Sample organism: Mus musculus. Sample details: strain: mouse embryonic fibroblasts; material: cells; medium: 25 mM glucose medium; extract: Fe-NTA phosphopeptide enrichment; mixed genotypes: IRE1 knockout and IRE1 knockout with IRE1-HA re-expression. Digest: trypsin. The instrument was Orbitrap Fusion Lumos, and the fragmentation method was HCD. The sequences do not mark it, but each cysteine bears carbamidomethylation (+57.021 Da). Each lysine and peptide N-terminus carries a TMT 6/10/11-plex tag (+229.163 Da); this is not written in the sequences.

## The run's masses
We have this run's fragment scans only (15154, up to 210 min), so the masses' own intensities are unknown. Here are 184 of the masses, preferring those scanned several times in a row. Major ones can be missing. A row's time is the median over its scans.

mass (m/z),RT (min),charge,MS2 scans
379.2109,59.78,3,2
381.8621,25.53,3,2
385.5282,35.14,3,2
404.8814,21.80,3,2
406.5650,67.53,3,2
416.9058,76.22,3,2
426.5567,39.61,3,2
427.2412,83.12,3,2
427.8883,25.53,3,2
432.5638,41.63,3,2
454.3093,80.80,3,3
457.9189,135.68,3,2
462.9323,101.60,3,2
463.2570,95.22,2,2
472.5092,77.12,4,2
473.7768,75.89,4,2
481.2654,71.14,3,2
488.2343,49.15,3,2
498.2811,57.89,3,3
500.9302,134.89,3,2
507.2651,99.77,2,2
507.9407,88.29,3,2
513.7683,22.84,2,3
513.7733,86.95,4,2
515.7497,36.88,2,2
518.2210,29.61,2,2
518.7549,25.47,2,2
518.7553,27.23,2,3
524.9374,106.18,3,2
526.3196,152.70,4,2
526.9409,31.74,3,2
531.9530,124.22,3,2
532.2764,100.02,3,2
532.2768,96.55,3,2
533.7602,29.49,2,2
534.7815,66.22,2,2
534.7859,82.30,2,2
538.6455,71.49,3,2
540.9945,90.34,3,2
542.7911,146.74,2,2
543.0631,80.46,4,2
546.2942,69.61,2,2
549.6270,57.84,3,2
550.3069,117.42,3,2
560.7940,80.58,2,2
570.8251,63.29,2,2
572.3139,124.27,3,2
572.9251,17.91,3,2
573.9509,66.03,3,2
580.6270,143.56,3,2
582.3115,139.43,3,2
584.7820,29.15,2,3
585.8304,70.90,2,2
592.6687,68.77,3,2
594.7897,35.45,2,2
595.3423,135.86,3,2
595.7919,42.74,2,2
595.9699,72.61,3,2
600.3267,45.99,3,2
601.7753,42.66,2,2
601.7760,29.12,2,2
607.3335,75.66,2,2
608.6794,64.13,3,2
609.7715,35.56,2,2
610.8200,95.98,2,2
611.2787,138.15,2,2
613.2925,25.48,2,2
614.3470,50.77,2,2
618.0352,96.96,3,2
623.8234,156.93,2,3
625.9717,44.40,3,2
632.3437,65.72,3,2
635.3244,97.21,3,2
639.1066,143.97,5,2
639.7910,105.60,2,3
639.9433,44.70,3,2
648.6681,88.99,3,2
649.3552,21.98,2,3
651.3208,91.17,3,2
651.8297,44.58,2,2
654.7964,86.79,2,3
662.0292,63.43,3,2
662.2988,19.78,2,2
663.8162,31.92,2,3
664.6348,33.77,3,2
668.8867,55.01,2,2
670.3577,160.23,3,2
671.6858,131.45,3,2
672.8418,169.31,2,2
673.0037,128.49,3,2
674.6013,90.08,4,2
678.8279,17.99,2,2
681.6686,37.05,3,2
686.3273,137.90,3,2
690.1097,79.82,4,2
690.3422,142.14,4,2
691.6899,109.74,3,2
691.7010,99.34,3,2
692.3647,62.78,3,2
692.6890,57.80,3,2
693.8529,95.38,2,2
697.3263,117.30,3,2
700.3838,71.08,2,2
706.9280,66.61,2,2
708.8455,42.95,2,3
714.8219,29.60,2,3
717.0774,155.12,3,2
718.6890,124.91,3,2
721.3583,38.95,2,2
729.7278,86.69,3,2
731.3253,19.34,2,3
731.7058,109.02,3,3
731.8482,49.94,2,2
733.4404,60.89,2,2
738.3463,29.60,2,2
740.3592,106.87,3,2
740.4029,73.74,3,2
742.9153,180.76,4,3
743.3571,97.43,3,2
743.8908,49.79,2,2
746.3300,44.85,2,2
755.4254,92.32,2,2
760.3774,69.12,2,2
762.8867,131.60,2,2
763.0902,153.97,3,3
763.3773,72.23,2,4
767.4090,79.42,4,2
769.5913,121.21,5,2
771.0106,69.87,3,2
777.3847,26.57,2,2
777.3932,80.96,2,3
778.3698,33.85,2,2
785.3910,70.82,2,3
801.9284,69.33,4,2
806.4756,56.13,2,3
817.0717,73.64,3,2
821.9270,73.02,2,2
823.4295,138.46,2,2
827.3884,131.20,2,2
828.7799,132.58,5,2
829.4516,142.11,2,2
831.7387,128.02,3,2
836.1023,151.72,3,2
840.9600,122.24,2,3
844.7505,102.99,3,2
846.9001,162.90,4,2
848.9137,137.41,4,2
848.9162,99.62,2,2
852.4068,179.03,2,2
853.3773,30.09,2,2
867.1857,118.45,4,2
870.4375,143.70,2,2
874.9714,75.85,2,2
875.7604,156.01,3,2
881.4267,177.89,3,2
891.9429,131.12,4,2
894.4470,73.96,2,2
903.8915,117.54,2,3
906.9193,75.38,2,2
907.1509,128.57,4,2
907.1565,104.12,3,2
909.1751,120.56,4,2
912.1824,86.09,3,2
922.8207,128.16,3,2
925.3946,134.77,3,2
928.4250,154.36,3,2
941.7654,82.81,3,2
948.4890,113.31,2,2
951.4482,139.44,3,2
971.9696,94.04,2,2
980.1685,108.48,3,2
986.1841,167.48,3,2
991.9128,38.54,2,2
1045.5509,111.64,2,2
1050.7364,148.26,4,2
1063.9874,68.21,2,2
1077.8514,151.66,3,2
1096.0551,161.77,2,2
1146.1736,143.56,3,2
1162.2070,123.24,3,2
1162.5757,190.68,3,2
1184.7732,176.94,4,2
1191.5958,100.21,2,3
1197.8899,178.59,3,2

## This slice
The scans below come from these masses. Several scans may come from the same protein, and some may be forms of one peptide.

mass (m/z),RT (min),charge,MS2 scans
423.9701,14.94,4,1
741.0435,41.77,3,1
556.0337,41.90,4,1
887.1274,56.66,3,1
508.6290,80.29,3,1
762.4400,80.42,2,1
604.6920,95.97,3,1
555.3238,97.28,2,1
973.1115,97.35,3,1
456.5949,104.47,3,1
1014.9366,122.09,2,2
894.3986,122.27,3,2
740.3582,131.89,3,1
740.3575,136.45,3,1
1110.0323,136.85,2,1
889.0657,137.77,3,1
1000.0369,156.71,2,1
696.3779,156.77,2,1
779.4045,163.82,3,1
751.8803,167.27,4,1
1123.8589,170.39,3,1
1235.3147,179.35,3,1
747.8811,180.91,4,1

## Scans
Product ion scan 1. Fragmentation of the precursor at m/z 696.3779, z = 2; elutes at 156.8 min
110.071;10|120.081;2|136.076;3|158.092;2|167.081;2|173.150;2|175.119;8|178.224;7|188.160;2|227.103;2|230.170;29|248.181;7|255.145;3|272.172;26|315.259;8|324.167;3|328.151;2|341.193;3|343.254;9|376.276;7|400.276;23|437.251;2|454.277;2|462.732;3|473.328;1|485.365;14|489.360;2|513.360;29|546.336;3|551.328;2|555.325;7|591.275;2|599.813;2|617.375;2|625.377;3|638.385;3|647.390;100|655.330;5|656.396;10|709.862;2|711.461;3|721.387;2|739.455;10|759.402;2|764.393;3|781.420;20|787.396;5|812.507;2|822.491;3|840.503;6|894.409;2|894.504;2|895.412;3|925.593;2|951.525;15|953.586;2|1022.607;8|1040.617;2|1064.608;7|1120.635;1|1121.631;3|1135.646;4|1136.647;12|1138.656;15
Potential peptides:
* LGIPETIS[Phospho]PR	99%
Matched peaks:
y1-NH3: 158.092
y1: 175.119
int. PE: 227.103
intact tag: 230.170
y2-NH3: 255.145
y2: 272.172
a1: 315.259
int. PET: 328.151
y3-H3PO4: 341.193
b1: 343.254
b2: 400.276
y4-H3PO4: 454.277
a3: 485.365
b3: 513.360
y5-H3PO4: 555.325
precursor-H3PO4²⁺: 647.390
a5: 711.461
b5: 739.455
y7-H3PO4: 781.420
a6: 812.507
b6-H2O: 822.491
b6: 840.503
y8-H3PO4: 894.504
a7: 925.593
y9-H3PO4: 951.525
b7: 953.586
b8-H3PO4: 1022.607

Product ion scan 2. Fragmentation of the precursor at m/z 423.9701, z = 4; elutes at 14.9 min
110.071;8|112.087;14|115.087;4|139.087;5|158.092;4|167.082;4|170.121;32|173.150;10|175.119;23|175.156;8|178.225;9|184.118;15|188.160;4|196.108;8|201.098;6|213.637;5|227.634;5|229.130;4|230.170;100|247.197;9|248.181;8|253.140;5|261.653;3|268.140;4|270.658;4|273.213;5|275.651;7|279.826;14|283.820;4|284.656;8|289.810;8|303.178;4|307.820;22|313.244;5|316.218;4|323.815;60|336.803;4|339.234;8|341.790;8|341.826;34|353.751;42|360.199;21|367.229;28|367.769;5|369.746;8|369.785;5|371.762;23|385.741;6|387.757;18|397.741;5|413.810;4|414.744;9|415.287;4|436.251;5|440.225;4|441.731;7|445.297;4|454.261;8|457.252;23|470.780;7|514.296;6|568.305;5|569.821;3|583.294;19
Potential peptides:
* HSNSKGS[Phospho]PGQR	98%
Matched peaks:
Imm-H: 110.071
Imm-R-NH3: 112.087
y1-NH3: 158.092
y1: 175.119
b1²⁺: 184.118
b2²⁺: 227.634
y4²⁺: 229.130
intact tag: 230.170
b3-H2O²⁺: 275.651
b3²⁺: 284.656
y2: 303.178
a1: 339.234
y3: 360.199
b1: 367.229
b2-H2O: 436.251
y4-NH3: 440.225
b2: 454.261
y4: 457.252
y7-H3PO4²⁺: 470.780
y8-H3PO4²⁺: 514.296
b3: 568.305
b7-H3PO4²⁺: 569.821
y6-H3PO4: 583.294

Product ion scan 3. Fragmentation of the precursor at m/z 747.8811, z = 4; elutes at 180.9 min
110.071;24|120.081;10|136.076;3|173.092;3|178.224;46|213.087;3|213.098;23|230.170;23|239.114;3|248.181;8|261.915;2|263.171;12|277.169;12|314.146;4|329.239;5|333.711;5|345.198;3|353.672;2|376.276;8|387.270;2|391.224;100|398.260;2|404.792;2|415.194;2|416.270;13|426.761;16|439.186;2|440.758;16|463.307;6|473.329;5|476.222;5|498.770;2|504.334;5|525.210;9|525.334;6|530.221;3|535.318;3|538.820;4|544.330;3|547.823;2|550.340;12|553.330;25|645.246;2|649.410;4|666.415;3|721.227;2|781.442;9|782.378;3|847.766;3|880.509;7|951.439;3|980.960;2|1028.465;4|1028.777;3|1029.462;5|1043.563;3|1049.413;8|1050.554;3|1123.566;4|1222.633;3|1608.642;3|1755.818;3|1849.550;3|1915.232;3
Potential peptides:
* VSHIDVITAEMAKDFVEDDTTHG	99%
Matched peaks:
Imm-H: 110.071
Imm-F: 120.081
int. TA: 173.092
y2: 213.098
intact tag: 230.170
int. TH: 239.114
b3²⁺: 277.169
y3: 314.146
b1: 329.239
b4²⁺: 333.711
b5²⁺: 391.224
b2-H2O: 398.260
y4: 415.194
b2: 416.270
b6²⁺: 440.758
a3: 525.334
y5: 530.221
b3-H2O: 535.318
b8-H2O²⁺: 538.820
int. AKD: 544.330
b8²⁺: 547.823
b3: 553.330
y6: 645.246
b4: 666.415
b5: 781.442
y12²⁺: 782.378
b6: 880.509

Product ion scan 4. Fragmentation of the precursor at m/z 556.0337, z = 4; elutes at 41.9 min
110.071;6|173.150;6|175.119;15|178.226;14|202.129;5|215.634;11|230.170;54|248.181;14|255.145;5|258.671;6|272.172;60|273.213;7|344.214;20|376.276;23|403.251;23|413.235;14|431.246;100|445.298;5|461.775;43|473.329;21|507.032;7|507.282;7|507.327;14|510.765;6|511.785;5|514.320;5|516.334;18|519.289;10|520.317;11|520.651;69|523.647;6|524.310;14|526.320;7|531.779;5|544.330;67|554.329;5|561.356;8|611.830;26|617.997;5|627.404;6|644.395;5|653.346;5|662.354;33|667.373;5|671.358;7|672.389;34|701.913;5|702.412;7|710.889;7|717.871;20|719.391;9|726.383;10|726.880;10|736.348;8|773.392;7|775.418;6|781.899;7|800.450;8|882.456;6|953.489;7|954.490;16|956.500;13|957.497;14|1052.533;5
Potential peptides:
* NSLQQTNADHSKS[Phospho]PR	90%
* NSLQQTNADHS[Phospho]KSPR	10%
Matched peaks (best match):
Imm-H: 110.071
y1: 175.119
intact tag: 230.170
y2-NH3: 255.145
y2: 272.172
b1: 344.214
a2: 403.251
b2-H2O: 413.235
b2: 431.246
int. SK: 445.298
y6-H3PO4²⁺: 461.775
y6²⁺: 510.765
a3: 516.334
y7-H3PO4²⁺: 519.289
b3-H2O: 526.320
b3: 544.330
y9-H3PO4²⁺: 611.830
a4: 644.395
y10-H3PO4²⁺: 662.354
b4: 672.389
y11-H3PO4²⁺: 726.383
y11-H3PO4²⁺ iso1: 726.880
b5: 800.450

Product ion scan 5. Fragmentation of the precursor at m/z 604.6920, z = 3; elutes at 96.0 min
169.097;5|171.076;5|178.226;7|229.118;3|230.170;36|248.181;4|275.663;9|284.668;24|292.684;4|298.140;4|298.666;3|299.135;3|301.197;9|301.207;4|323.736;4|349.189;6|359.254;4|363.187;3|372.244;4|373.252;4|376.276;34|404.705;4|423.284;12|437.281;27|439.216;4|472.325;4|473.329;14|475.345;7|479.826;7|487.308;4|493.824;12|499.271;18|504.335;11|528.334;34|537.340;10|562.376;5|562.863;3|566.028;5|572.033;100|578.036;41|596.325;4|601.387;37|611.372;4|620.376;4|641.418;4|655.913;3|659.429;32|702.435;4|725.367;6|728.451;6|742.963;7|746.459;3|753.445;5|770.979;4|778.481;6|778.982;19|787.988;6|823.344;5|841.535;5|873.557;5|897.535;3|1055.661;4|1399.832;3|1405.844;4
Potential peptides:
* SKAQLS[Phospho]PSVK	99%
Matched peaks:
intact tag: 230.170
b3²⁺: 373.252
y1: 376.276
b4²⁺: 437.281
y2: 475.345
b5²⁺: 493.824
b6-H3PO4²⁺: 528.334
y3: 562.376
precursor-H3PO4³⁺: 572.033
b8-H3PO4²⁺: 620.376
y4-H2O: 641.418
y4: 659.429
y5-H3PO4: 728.451
y6-H3PO4: 841.535
b4: 873.557
b6-H3PO4: 1055.661

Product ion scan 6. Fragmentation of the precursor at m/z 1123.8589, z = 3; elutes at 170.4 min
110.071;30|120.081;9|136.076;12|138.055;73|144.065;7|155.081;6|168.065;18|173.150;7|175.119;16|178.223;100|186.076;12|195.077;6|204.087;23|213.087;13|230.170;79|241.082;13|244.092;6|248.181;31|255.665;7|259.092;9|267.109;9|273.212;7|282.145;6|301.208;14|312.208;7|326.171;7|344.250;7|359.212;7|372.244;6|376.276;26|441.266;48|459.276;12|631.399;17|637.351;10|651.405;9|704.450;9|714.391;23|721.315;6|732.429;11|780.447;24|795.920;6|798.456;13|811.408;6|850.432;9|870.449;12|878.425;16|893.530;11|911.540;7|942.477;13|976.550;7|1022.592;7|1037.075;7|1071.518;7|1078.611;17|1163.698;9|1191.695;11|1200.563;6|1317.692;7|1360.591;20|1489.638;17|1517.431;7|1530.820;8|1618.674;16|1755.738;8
Potential peptides:
* AAS[Phospho]PLELQGLPDLHEECEENNPSAGNLR	99%
Matched peaks:
Imm-H: 110.071
y1: 175.119
intact tag: 230.170
a1: 273.212
b1: 301.208
int. LPD: 326.171
a2: 344.250
b2: 372.244
b3-H3PO4: 441.266
b5-H3PO4: 651.405
y7: 714.391
int. PDLHEE: 721.315
b6-H3PO4: 780.447
y8-NH3: 811.408
a6: 850.432
b6: 878.425
b7-H3PO4: 893.530
y9: 942.477
y10: 1071.518
b9-H3PO4: 1078.611
b10-H3PO4: 1191.695
y11: 1200.563
y12: 1360.591
y13: 1489.638
y14: 1618.674
y15: 1755.738

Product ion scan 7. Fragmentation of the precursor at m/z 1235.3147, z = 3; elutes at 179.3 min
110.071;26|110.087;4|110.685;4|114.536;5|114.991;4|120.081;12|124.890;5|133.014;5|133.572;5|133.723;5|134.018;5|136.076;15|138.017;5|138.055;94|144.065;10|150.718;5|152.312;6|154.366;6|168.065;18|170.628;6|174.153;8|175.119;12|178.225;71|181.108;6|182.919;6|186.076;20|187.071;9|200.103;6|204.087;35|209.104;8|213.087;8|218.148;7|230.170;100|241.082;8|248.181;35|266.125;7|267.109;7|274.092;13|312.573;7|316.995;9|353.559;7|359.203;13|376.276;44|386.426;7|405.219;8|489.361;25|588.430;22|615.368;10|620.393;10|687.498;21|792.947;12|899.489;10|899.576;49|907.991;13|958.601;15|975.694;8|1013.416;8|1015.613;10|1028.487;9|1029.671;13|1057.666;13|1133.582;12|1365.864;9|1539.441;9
Potential peptides:
* IKEEVLS[Phospho]ESETEAHQDAAALDPDVVIK	75%
* IKEEVLSES[Phospho]ETEAHQDAAALDPDVVIK	15%
Matched peaks (best match):
Imm-H: 110.071
intact tag: 230.170
y1: 376.276
y2: 489.361
y3: 588.430
b7-H3PO4²⁺: 620.393
y4: 687.498
b10-H3PO4²⁺: 792.947
y6: 899.576
b12-H3PO4²⁺: 907.991
b4: 958.601
a5: 1029.671
b5: 1057.666
b16-H3PO4²⁺: 1133.582

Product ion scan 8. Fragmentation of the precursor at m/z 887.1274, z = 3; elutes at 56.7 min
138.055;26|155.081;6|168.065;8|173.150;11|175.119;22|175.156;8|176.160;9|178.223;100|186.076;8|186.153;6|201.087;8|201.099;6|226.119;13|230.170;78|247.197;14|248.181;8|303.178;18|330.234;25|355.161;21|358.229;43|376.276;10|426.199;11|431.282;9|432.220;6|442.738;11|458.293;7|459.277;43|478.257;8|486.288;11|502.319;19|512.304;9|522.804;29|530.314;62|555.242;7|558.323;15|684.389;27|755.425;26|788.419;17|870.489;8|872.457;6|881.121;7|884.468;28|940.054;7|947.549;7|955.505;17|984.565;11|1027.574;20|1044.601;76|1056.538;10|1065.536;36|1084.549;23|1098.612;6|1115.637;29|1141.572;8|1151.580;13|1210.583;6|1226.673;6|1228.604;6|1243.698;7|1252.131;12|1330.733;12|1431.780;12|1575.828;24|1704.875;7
Potential peptides:
* QTAPGAEAEGSTSQAPGKTEGAR	99%
Matched peaks:
int. PG: 155.081
y1: 175.119
int. AE: 201.087
int. APG: 226.119
intact tag: 230.170
y3: 303.178
a1: 330.234
int. PGAE: 355.161
b1: 358.229
int. PGAEA: 426.199
a2: 431.282
y4: 432.220
b2: 459.277
a3: 502.319
b3-H2O: 512.304
y8²⁺: 522.804
b3: 530.314
int. PGAEAE: 555.242
y9²⁺: 558.323
b5: 684.389
b6: 755.425
y14²⁺: 788.419
precursor-H2O³⁺: 881.121
b7: 884.468
y7: 947.549
b8: 955.505
y8-NH3: 1027.574
y8: 1044.601
y20-H2O²⁺: 1056.538
y20²⁺: 1065.536
b9: 1084.549
y9-NH3: 1098.612
y9: 1115.637
b10: 1141.572
y22²⁺: 1151.580
b11-H2O: 1210.583
y10-NH3: 1226.673
b11: 1228.604
y10: 1243.698
y11: 1330.733
y12: 1431.780
y14: 1575.828
y15: 1704.875

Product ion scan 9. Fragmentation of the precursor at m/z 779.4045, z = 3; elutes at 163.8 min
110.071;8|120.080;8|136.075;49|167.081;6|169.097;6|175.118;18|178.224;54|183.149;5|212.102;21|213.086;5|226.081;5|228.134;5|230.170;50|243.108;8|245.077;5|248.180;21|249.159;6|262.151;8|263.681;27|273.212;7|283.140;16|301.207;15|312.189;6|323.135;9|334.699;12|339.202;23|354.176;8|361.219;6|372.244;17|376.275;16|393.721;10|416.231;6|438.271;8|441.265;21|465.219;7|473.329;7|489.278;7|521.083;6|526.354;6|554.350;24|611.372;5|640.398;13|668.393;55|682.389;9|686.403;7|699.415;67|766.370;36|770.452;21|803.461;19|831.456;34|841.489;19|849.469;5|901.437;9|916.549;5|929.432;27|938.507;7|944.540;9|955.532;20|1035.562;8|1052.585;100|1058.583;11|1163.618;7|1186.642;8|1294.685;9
Potential peptides:
* AAS[Phospho]LNYLNQPNAAPLQVSR	99%
Matched peaks:
Imm-Y: 136.075
int. AP: 169.097
y1: 175.118
int. PN: 212.102
int. LN: 228.134
intact tag: 230.170
int. NQ: 243.108
y2: 262.151
a1: 273.212
int. PNA: 283.140
b1: 301.207
int. PLQ: 339.202
int. PNAA: 354.176
y3: 361.219
b2: 372.244
int. PLQV: 438.271
b3-H3PO4: 441.265
y4: 489.278
b4-H3PO4: 554.350
b5-H3PO4: 668.393
y6-NH3: 682.389
y6: 699.415
b5: 766.370
y7: 770.452
b6-H3PO4: 831.456
y8: 841.489
a6: 901.437
b6: 929.432
y9-NH3: 938.507
b7-H3PO4: 944.540
y9: 955.532
y10-NH3: 1035.562
y10: 1052.585
b8-H3PO4: 1058.583
y11-NH3: 1163.618
b9-H3PO4: 1186.642
y12: 1294.685

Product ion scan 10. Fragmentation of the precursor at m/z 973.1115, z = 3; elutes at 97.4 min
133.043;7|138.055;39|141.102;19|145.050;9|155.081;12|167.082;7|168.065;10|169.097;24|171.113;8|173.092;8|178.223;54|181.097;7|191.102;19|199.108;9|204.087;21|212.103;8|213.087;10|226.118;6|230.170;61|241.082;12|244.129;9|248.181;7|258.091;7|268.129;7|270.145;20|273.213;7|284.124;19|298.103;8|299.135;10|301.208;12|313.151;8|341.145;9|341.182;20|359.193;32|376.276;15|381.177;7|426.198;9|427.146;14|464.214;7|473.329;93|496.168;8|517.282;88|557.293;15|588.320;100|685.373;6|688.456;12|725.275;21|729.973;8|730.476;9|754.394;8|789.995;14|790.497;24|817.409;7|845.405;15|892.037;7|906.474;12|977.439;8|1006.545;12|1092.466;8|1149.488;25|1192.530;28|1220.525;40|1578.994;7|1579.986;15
Potential peptides:
* ATDAPCCSGAPSTGTAGQTGPGEPTPATA	90%
Matched peaks:
Imm-C(cam): 133.043
y2-H2O: 173.092
y2: 191.102
int. GPG: 212.103
int. GAP: 226.118
intact tag: 230.170
y3-H2O: 244.129
int. TPA: 270.145
a1: 273.213
int. DAP: 284.124
b1: 301.208
int. SGAP: 313.151
int. GPGE: 341.145
y4-H2O: 341.182
y4: 359.193
int. PGEP: 381.177
b3: 517.282
y6: 557.293
b4: 588.320
b5: 685.373
a6: 817.409
b6: 845.405
b8: 1092.466
b9: 1149.488
a10: 1192.530
b10: 1220.525

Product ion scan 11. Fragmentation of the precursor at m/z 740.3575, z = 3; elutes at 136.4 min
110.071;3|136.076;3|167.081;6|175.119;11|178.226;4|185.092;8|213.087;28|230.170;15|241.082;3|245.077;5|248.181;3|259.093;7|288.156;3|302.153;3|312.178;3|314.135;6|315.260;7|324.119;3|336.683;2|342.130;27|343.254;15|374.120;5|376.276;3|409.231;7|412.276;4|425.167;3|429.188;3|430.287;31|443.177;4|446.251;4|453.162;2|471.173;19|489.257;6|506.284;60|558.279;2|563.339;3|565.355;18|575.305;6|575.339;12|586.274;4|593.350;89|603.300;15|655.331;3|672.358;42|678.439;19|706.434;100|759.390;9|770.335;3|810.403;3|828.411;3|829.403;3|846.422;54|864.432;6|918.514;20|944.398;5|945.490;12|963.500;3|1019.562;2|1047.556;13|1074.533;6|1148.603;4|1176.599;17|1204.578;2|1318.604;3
Potential peptides:
* ISYIPDEEVSSPS[Phospho]PPHR	99%
Matched peaks:
Imm-H: 110.071
Imm-Y: 136.076
int. SP-H2O: 167.081
y1: 175.119
int. SP: 185.092
int. PD: 213.087
intact tag: 230.170
int. EE-H2O: 241.082
int. DE: 245.077
int. EE: 259.093
y5-H3PO4²⁺: 288.156
y2: 312.178
a1: 315.260
int. PDE-H2O: 324.119
y6-H3PO4²⁺: 336.683
int. PDE: 342.130
b1: 343.254
int. DEE: 374.120
y3: 409.231
b2-H2O: 412.276
y7²⁺: 429.188
b2: 430.287
int. PDEE: 471.173
y4-NH3: 489.257
y4: 506.284
a3: 565.355
y5-H3PO4: 575.305
b3-H2O: 575.339
b3: 593.350
y6-H3PO4: 672.358
a4: 678.439
b4: 706.434
y7-H3PO4: 759.390
y6: 770.335
y8-H3PO4: 846.422
b6: 918.514
y8: 944.398
y9-H3PO4: 945.490
a7: 1019.562
b7: 1047.556
y10-H3PO4: 1074.533
a8: 1148.603
b8: 1176.599
y12-H3PO4: 1318.604

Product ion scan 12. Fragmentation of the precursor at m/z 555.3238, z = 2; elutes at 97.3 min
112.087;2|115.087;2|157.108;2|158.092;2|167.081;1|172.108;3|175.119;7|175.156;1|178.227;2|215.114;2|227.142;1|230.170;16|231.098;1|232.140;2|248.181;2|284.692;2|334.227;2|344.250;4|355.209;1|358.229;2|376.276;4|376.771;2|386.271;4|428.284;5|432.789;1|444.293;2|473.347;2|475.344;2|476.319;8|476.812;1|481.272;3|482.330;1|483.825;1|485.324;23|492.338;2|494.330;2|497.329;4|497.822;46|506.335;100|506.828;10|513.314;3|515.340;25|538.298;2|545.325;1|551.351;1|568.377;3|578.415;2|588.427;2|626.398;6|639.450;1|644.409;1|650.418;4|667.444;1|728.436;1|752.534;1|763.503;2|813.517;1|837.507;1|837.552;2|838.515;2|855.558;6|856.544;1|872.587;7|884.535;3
Potential peptides:
* RLS[Phospho]VLGR	95%
Matched peaks:
Imm-R-NH3: 112.087
y1-H2O: 157.108
y1-NH3: 158.092
y1: 175.119
y2-NH3: 215.114
intact tag: 230.170
y2: 232.140
b4-H3PO4²⁺: 334.227
b1: 386.271
y4: 444.293
b2-NH3: 482.330
precursor-H3PO4²⁺: 506.335
y5-H3PO4: 513.314
b3-H3PO4: 568.377
y6-H3PO4: 626.398
b4-H3PO4: 667.444
b6-H3PO4: 837.552

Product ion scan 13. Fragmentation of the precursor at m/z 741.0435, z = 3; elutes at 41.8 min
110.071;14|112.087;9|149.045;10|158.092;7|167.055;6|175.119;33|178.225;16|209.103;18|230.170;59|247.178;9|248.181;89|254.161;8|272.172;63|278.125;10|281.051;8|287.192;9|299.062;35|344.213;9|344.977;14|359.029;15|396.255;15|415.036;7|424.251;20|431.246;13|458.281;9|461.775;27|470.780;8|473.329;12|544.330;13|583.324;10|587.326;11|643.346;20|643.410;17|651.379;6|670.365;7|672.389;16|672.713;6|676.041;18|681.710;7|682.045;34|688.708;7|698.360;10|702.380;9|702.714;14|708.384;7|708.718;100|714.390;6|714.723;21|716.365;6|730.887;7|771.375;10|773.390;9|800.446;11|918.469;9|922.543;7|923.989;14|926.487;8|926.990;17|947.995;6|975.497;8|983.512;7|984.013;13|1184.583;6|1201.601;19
The same neutral mass as scan 4, at another charge and at about the same time. The peaks in common include scan 4's b1, b2, b3, b4, b5, y1 and y2.
Potential peptides:
* NSLQQTNADHSKS[Phospho]PR	95%
* NSLQQTNADHS[Phospho]KSPR	5%
Matched peaks (best match):
Imm-H: 110.071
Imm-R-NH3: 112.087
y1-NH3: 158.092
y1: 175.119
intact tag: 230.170
y2-H2O: 254.161
y2: 272.172
b1: 344.213
b2: 431.246
y6-H3PO4²⁺: 461.775
b3: 544.330
b4: 672.389
precursor-H3PO4³⁺: 708.384
b5: 800.446
y6-H3PO4: 922.543
b13-H3PO4²⁺: 926.487
b13-H3PO4²⁺ iso1: 926.990
b9-NH3: 1184.583
b9: 1201.601

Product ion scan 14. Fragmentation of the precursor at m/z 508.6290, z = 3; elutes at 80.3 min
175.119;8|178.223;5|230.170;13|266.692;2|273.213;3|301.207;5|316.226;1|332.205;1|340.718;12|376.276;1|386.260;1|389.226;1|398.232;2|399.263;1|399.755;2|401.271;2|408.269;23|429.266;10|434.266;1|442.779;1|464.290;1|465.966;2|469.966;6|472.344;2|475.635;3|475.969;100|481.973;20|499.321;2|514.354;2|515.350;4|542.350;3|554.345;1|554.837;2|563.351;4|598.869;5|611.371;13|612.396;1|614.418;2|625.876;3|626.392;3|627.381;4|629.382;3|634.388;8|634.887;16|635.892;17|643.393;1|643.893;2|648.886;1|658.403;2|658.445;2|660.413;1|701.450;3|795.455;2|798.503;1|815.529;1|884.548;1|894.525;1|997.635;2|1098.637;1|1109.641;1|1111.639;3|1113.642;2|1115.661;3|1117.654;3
Potential peptides:
* AQLS[Phospho]PSVKR	99%
Matched peaks:
y1: 175.119
intact tag: 230.170
y2²⁺: 266.692
a1: 273.213
b1: 301.207
y3²⁺: 316.226
y5-H2O²⁺: 399.263
y5-NH3²⁺: 399.755
a2: 401.271
y5²⁺: 408.269
b2: 429.266
y6-H3PO4²⁺: 442.779
precursor-H3PO4³⁺: 475.969
y7-H3PO4²⁺: 499.321
a3: 514.354
y2-NH3: 515.350
b3: 542.350
y8-H3PO4²⁺: 563.351
b4-H3PO4: 611.371
y3-NH3: 614.418
b8-H3PO4²⁺: 626.392
y4-NH3: 701.450
b6-H3PO4: 795.455
y5-NH3: 798.503
y5: 815.529
y6-H3PO4: 884.548
b7-H3PO4: 894.525
y7-H3PO4: 997.635

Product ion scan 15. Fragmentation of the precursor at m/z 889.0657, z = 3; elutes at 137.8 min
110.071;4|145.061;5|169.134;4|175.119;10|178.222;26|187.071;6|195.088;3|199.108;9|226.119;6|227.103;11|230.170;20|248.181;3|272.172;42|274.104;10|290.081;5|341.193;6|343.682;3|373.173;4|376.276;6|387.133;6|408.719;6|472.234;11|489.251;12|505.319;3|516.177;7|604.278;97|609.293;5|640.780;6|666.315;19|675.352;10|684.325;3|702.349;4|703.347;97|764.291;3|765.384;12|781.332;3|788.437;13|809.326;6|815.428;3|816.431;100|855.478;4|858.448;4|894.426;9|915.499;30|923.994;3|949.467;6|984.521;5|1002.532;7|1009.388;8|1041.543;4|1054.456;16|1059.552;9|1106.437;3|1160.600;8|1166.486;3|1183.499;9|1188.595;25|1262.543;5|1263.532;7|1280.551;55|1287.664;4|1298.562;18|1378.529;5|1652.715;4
Potential peptides:
* GSDDVLVSGEVPECEVGHMS[Phospho]PR	99%
Matched peaks:
Imm-H: 110.071
int. SG: 145.061
y1: 175.119
int. GE: 187.071
int. GH: 195.088
int. PE-CO: 199.108
int. PE: 227.103
intact tag: 230.170
y2: 272.172
int. SGE: 274.104
int. EC: 290.081
y3-H3PO4: 341.193
int. VSGE: 373.173
int. PEC: 387.133
y4-H3PO4: 472.234
b3: 489.251
int. PECE: 516.177
b4: 604.278
y5-H3PO4: 609.293
y11-H3PO4²⁺: 640.780
y6-H3PO4: 666.315
a5: 675.352
b5: 703.347
y6: 764.291
y7-H3PO4: 765.384
a6: 788.437
b6: 816.431
y8-H3PO4: 894.426
b7: 915.499
b8-H2O: 984.521
b8: 1002.532
b9-H2O: 1041.543
y9-H3PO4: 1054.456
b9: 1059.552
a10: 1160.600
y10-H3PO4: 1183.499
b10: 1188.595
y11-H3PO4: 1280.551
b11: 1287.664
y11: 1378.529
y15-H3PO4: 1652.715

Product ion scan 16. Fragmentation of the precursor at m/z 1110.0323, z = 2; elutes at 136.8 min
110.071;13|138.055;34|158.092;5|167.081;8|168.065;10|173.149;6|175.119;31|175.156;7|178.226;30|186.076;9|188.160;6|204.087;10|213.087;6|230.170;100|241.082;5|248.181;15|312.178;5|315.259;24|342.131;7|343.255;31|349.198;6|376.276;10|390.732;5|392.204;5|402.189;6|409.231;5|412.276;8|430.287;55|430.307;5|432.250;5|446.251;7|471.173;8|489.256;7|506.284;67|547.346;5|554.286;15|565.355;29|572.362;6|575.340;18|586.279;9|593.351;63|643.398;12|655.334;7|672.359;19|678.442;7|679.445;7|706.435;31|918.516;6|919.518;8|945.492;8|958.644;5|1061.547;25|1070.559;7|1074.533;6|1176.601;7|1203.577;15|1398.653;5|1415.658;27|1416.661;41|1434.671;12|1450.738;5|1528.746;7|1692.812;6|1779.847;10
Same neutral mass as scan 11, in a different charge state and at about the same time. Shared peaks include that scan's b3, b4, b6, b8, y1, y2, y3 and y4.
Potential peptides:
* ISYIPDEEVSSPS[Phospho]PPHR	85%
* ISYIPDEEVSS[Phospho]PSPPHR	10%
Matched peaks (best match):
Imm-H: 110.071
y1-NH3: 158.092
y1: 175.119
int. PD: 213.087
intact tag: 230.170
y2: 312.178
a1: 315.259
int. PDE: 342.131
b1: 343.255
y3-NH3: 392.204
y3: 409.231
b2-H2O: 412.276
b2: 430.287
int. PDEE: 471.173
y4-NH3: 489.256
y4: 506.284
a3: 565.355
b3-H2O: 575.340
b3: 593.351
y6-H3PO4: 672.359
a4: 678.442
b4: 706.435
b6: 918.516
y9-H3PO4: 945.492
y10-H3PO4: 1074.533
b8: 1176.601
y11-H3PO4: 1203.577
y13-H3PO4: 1415.658
y13-H3PO4 iso1: 1416.661

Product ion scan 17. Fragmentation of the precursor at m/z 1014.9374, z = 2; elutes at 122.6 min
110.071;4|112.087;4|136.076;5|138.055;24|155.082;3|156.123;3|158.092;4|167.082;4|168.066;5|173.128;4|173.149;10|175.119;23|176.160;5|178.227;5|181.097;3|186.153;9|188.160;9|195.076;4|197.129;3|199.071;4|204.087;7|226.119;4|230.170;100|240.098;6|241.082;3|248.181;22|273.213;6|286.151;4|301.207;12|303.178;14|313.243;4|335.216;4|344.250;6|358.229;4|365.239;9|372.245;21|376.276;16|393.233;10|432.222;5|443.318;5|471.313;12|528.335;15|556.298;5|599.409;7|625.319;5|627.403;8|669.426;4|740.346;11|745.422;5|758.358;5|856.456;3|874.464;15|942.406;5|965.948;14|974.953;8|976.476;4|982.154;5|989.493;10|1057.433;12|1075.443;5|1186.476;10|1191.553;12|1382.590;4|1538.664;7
Potential peptides:
* YYS[Phospho]DSDDELTVEQR	90%
* YYSDS[Phospho]DDELTVEQR	5%
Matched peaks (best match):
Imm-R-NH3: 112.087
Imm-Y: 136.076
y1-NH3: 158.092
y1: 175.119
intact tag: 230.170
y2-NH3: 286.151
y2: 303.178
a1: 365.239
b1: 393.233
y3: 432.222
b2: 556.298
b3-H3PO4: 625.319
b4-H3PO4: 740.346
y6: 745.422
y7-H2O: 856.456
y7: 874.464
b6-H3PO4: 942.406
precursor-H3PO4²⁺: 965.948
y8: 989.493
b7-H3PO4: 1057.433
b8-H3PO4: 1186.476
y10: 1191.553
y13-H3PO4: 1538.664

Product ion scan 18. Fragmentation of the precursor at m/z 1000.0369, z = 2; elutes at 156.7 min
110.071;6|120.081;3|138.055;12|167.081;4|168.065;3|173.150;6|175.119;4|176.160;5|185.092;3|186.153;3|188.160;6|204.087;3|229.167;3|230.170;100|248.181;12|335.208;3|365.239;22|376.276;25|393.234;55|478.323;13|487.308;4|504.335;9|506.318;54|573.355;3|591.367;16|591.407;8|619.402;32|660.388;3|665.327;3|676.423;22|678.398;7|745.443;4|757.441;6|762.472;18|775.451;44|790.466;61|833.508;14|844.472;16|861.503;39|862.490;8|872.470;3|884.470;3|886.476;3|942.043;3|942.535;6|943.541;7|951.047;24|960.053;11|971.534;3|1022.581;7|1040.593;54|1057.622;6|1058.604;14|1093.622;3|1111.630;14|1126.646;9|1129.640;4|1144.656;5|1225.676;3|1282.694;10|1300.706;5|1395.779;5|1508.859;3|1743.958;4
Potential peptides:
* YLLGNAPVS[Phospho]PSSQK	99%
Matched peaks:
int. PS-H2O: 167.081
int. PS: 185.092
intact tag: 230.170
a1: 365.239
y1: 376.276
b1: 393.234
a2: 478.323
y2-NH3: 487.308
y2: 504.335
b2: 506.318
y3-H2O: 573.355
y3: 591.367
a3: 591.407
b3: 619.402
y4-H2O: 660.388
b4: 676.423
y4: 678.398
y5-H2O: 757.441
a5: 762.472
y5: 775.451
b5: 790.466
a6: 833.508
b6-NH3: 844.472
b6: 861.503
y7-H3PO4: 943.541
precursor-H3PO4²⁺: 951.047
b8-NH3: 1040.593
b8: 1057.622
y9-H3PO4: 1111.630
b9-H3PO4: 1126.646
y10-H3PO4: 1225.676
y11-H3PO4: 1282.694
y12-H3PO4: 1395.779
y13-H3PO4: 1508.859

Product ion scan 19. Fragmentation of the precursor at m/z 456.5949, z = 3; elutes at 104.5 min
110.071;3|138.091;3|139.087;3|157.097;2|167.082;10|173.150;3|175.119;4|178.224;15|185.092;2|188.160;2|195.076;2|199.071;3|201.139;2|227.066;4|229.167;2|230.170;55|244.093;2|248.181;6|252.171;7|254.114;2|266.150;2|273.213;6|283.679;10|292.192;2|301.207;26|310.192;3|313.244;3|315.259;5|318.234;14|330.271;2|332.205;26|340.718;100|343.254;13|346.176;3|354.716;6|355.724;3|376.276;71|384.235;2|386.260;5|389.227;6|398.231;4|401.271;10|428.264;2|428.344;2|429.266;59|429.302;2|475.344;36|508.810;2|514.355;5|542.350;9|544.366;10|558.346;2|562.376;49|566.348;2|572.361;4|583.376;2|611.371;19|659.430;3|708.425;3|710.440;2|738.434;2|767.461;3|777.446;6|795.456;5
Compared with scan 14, this peptide measures about 156.10 Da lighter. The peaks in common include scan 14's b1, b2 and b3. Moved by the same mass: that scan's y5 to 659.430 (y4 here).
Potential peptides:
* AQLS[Phospho]PSVK	99%
Matched peaks:
int. PS-CO: 157.097
int. PS-H2O: 167.082
int. PS: 185.092
intact tag: 230.170
a1: 273.213
b1: 301.207
y1: 376.276
a2: 401.271
b2: 429.266
y2: 475.344
a3: 514.355
b3: 542.350
y3-H2O: 544.366
y3: 562.376
b4-H3PO4: 611.371
y4: 659.430
b5-H3PO4: 708.425
b6-H3PO4: 795.456

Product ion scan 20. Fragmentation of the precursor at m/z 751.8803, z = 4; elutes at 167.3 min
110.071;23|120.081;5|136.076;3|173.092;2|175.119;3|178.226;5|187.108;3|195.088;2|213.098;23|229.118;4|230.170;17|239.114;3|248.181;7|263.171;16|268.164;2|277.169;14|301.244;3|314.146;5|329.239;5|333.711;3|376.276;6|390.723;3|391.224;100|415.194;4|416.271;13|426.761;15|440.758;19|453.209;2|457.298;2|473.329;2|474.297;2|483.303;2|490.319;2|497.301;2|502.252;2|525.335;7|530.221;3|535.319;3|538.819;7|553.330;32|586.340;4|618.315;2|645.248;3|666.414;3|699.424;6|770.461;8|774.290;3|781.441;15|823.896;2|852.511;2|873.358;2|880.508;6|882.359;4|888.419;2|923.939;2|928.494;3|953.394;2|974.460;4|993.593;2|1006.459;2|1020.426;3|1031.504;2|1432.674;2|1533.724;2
Against scan 3, this peptide measures about 16.00 Da heavier. Shared peaks include scan 3's b5²⁺, b6, b6²⁺, y2, y3, y4, y5 and y6.
Potential peptides:
* VSHIDVITAEM[Oxidation]AKDFVEDDTTHG	99%
Matched peaks:
Imm-H: 110.071
Imm-F: 120.081
int. TA: 173.092
y2-H2O: 195.088
y2: 213.098
int. ID: 229.118
intact tag: 230.170
int. TH: 239.114
b3-H2O²⁺: 268.164
b3²⁺: 277.169
a1: 301.244
y3: 314.146
b1: 329.239
b4²⁺: 333.711
b5²⁺: 391.224
y4: 415.194
b2: 416.271
b6²⁺: 440.758
int. SHID: 453.209
b7²⁺: 497.301
a3: 525.335
y5: 530.221
b3-H2O: 535.319
b8-H2O²⁺: 538.819
b3: 553.330
y6: 645.248
b4: 666.414
y7: 774.290
b5: 781.441
a6: 852.511
y8: 873.358
b6: 880.508
y16-CH4SO²⁺: 974.460
b7: 993.593
y16²⁺: 1006.459
y9: 1020.426

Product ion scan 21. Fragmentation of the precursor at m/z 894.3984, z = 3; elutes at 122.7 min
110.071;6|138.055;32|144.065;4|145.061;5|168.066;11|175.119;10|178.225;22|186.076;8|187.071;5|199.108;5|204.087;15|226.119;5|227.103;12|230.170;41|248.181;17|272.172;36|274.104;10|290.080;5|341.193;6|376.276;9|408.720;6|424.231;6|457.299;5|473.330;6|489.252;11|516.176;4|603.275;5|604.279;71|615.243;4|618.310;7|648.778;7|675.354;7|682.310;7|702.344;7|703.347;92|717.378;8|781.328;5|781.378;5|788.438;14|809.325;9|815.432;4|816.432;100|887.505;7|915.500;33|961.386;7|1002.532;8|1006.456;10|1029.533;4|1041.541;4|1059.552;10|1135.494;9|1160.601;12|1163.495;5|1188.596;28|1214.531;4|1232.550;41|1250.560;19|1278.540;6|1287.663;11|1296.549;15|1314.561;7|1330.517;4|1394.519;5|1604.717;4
Compared with scan 15, this peptide measures about 16.00 Da heavier. Shared peaks include that scan's b6, b7, b8, b9, b10, b11, y1 and y2. Moved by the same mass: that scan's y11 to 1394.519.
Potential peptides:
* GSDDVLVSGEVPECEVGHM[Oxidation]S[Phospho]PR	99%
Matched peaks:
Imm-H: 110.071
int. SG: 145.061
y1: 175.119
int. GE: 187.071
int. PE-CO: 199.108
int. PE: 227.103
intact tag: 230.170
y2: 272.172
int. SGE: 274.104
int. EC: 290.080
y3-H3PO4: 341.193
b3: 489.252
int. PECE: 516.176
b4: 604.279
int. PECEV: 615.243
y11-H3PO4²⁺: 648.778
a5: 675.354
y6-H3PO4: 682.310
b5: 703.347
y7-H3PO4: 781.378
a6: 788.438
b6: 816.432
a7: 887.505
b7: 915.500
b8: 1002.532
b9-H2O: 1041.541
b9: 1059.552
a10: 1160.601
b10: 1188.596
b11: 1287.663
y11-H3PO4: 1296.549
y11-CH4SO: 1330.517
y11: 1394.519

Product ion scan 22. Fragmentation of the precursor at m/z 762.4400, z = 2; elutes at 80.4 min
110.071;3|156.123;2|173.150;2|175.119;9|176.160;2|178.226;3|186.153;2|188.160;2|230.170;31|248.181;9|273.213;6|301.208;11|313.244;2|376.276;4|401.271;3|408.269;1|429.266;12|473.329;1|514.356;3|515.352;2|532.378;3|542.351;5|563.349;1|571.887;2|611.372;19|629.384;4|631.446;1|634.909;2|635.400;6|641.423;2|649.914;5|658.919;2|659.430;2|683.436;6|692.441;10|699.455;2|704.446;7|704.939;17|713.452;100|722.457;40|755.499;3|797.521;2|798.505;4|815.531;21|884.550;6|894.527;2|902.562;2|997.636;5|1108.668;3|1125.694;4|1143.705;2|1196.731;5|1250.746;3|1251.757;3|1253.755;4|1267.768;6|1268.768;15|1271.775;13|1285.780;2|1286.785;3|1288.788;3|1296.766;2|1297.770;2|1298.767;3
Same neutral mass as scan 14, at another charge and at about the same time. The peaks in common include that scan's b1, b2, b3, y1, y5 and y5²⁺.
Potential peptides:
* AQLS[Phospho]PSVKR	99%
Matched peaks:
y1: 175.119
intact tag: 230.170
a1: 273.213
b1: 301.208
a2: 401.271
y5²⁺: 408.269
b2: 429.266
a3: 514.356
y2-NH3: 515.352
y2: 532.378
b3: 542.351
y8-H3PO4²⁺: 563.349
b4-H3PO4: 611.372
y3: 631.446
int. PSVK: 641.423
precursor-H3PO4²⁺: 713.452
y5-H2O: 797.521
y5-NH3: 798.505
y5: 815.531
y6-H3PO4: 884.550
b7-H3PO4: 894.527
y7-H3PO4: 997.636
y8-H3PO4: 1125.694

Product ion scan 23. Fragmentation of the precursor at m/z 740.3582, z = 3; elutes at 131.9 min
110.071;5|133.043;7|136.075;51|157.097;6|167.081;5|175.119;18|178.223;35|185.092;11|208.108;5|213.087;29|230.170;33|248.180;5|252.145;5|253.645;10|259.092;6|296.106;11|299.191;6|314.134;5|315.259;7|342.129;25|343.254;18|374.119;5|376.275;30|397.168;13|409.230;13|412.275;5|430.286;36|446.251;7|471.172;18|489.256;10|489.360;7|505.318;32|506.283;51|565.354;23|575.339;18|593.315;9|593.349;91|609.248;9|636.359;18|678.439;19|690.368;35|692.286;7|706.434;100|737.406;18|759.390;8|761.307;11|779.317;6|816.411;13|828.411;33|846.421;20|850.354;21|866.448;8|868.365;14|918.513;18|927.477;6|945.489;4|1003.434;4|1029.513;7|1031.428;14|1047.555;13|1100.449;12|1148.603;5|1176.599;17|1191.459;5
The same precursor as scan 11, but 5 min earlier. A modification may sit on another residue here, which would move the fragments between the two sites. Shared peaks include that scan's b3, b4, b6, b7, b8, y1, y3 and y4.
Potential peptides:
* ISYIPDEEVSS[Phospho]PSPPHR	95%
Matched peaks:
Imm-H: 110.071
Imm-Y: 136.075
int. PS-CO: 157.097
int. PS-H2O: 167.081
y1: 175.119
int. PS: 185.092
int. PD: 213.087
intact tag: 230.170
y4²⁺: 253.645
int. EE: 259.092
a1: 315.259
int. PDE: 342.129
b1: 343.254
int. DEE: 374.119
y3: 409.230
b2-H2O: 412.275
b2: 430.286
int. PDEE: 471.172
y4-NH3: 489.256
y4: 506.283
a3: 565.354
b3-H2O: 575.339
y5: 593.315
b3: 593.349
a4: 678.439
y6: 690.368
b4: 706.434
y7-H3PO4: 759.390
y8-H3PO4: 846.421
b6: 918.513
y9-H3PO4: 945.489
b7: 1047.555
a8: 1148.603
b8: 1176.599

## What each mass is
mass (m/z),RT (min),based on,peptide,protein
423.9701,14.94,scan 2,HSNSKGS[Phospho]PGQR,Txlna
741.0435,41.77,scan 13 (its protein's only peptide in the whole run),NSLQQTNADHSKS[Phospho]PR (site uncertain),Rnf168 (rests on one peptide)
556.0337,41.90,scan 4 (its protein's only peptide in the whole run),NSLQQTNADHSKS[Phospho]PR (site uncertain),Rnf168 (rests on one peptide)
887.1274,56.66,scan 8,QTAPGAEAEGSTSQAPGKTEGAR,Txlna
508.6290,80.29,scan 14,AQLS[Phospho]PSVKR,Bod1l
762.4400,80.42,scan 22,AQLS[Phospho]PSVKR,Bod1l
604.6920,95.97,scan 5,SKAQLS[Phospho]PSVK,Bod1l
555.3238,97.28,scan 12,RLS[Phospho]VLGR,Bod1l (or a close relative)
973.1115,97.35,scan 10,ATDAPCCSGAPSTGTAGQTGPGEPTPATA,Txlna
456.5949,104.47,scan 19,AQLS[Phospho]PSVK,Bod1l
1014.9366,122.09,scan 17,YYS[Phospho]DSDDELTVEQR (site uncertain),Bod1l
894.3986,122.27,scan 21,GSDDVLVSGEVPECEVGHM[Oxidation]S[Phospho]PR,Bod1l
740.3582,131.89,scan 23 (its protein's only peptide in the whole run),ISYIPDEEVSS[Phospho]PSPPHR,Igf2bp2 (rests on one peptide)
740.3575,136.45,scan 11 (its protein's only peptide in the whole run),ISYIPDEEVSSPS[Phospho]PPHR,Igf2bp2 (rests on one peptide)
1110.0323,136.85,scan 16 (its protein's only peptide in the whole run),ISYIPDEEVSSPS[Phospho]PPHR (site uncertain),Igf2bp2 (rests on one peptide)
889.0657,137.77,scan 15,GSDDVLVSGEVPECEVGHMS[Phospho]PR,Bod1l
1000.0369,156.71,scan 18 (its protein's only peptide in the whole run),YLLGNAPVS[Phospho]PSSQK,Terf2ip (rests on one peptide)
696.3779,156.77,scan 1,LGIPETIS[Phospho]PR,Bod1l
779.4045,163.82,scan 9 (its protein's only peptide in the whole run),AAS[Phospho]LNYLNQPNAAPLQVSR,Klc4 (rests on one peptide)
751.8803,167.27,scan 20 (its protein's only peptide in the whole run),VSHIDVITAEM[Oxidation]AKDFVEDDTTHG,Smc3 (rests on one peptide)
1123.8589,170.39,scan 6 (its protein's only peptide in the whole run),AAS[Phospho]PLELQGLPDLHEECEENNPSAGNLR,Net1 (rests on one peptide)
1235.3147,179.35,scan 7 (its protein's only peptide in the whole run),IKEEVLS[Phospho]ESETEAHQDAAALDPDVVIK (site uncertain),Anapc4 (rests on one peptide)
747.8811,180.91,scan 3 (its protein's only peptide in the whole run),VSHIDVITAEMAKDFVEDDTTHG,Smc3 (rests on one peptide)

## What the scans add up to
- Scans 1, 5, 12, 14, 15, 17, 19, 21 and 22: 7 peptides of Biorientation of chromosomes in cell division protein 1-like 1 (Bod1l, E9Q6J5). These scans cover residues 478-491, 793-799, 1982-2003, 2961-2970 and 2995-3005 of its 3032 residues. 1 of the peptides could also come from a close relative.
- Scans 2, 8 and 10: 3 peptides of Alpha-taxilin (Txlna, Q6PAM1). These scans cover residues 13-23, 36-58 and 526-554 of its 554 residues.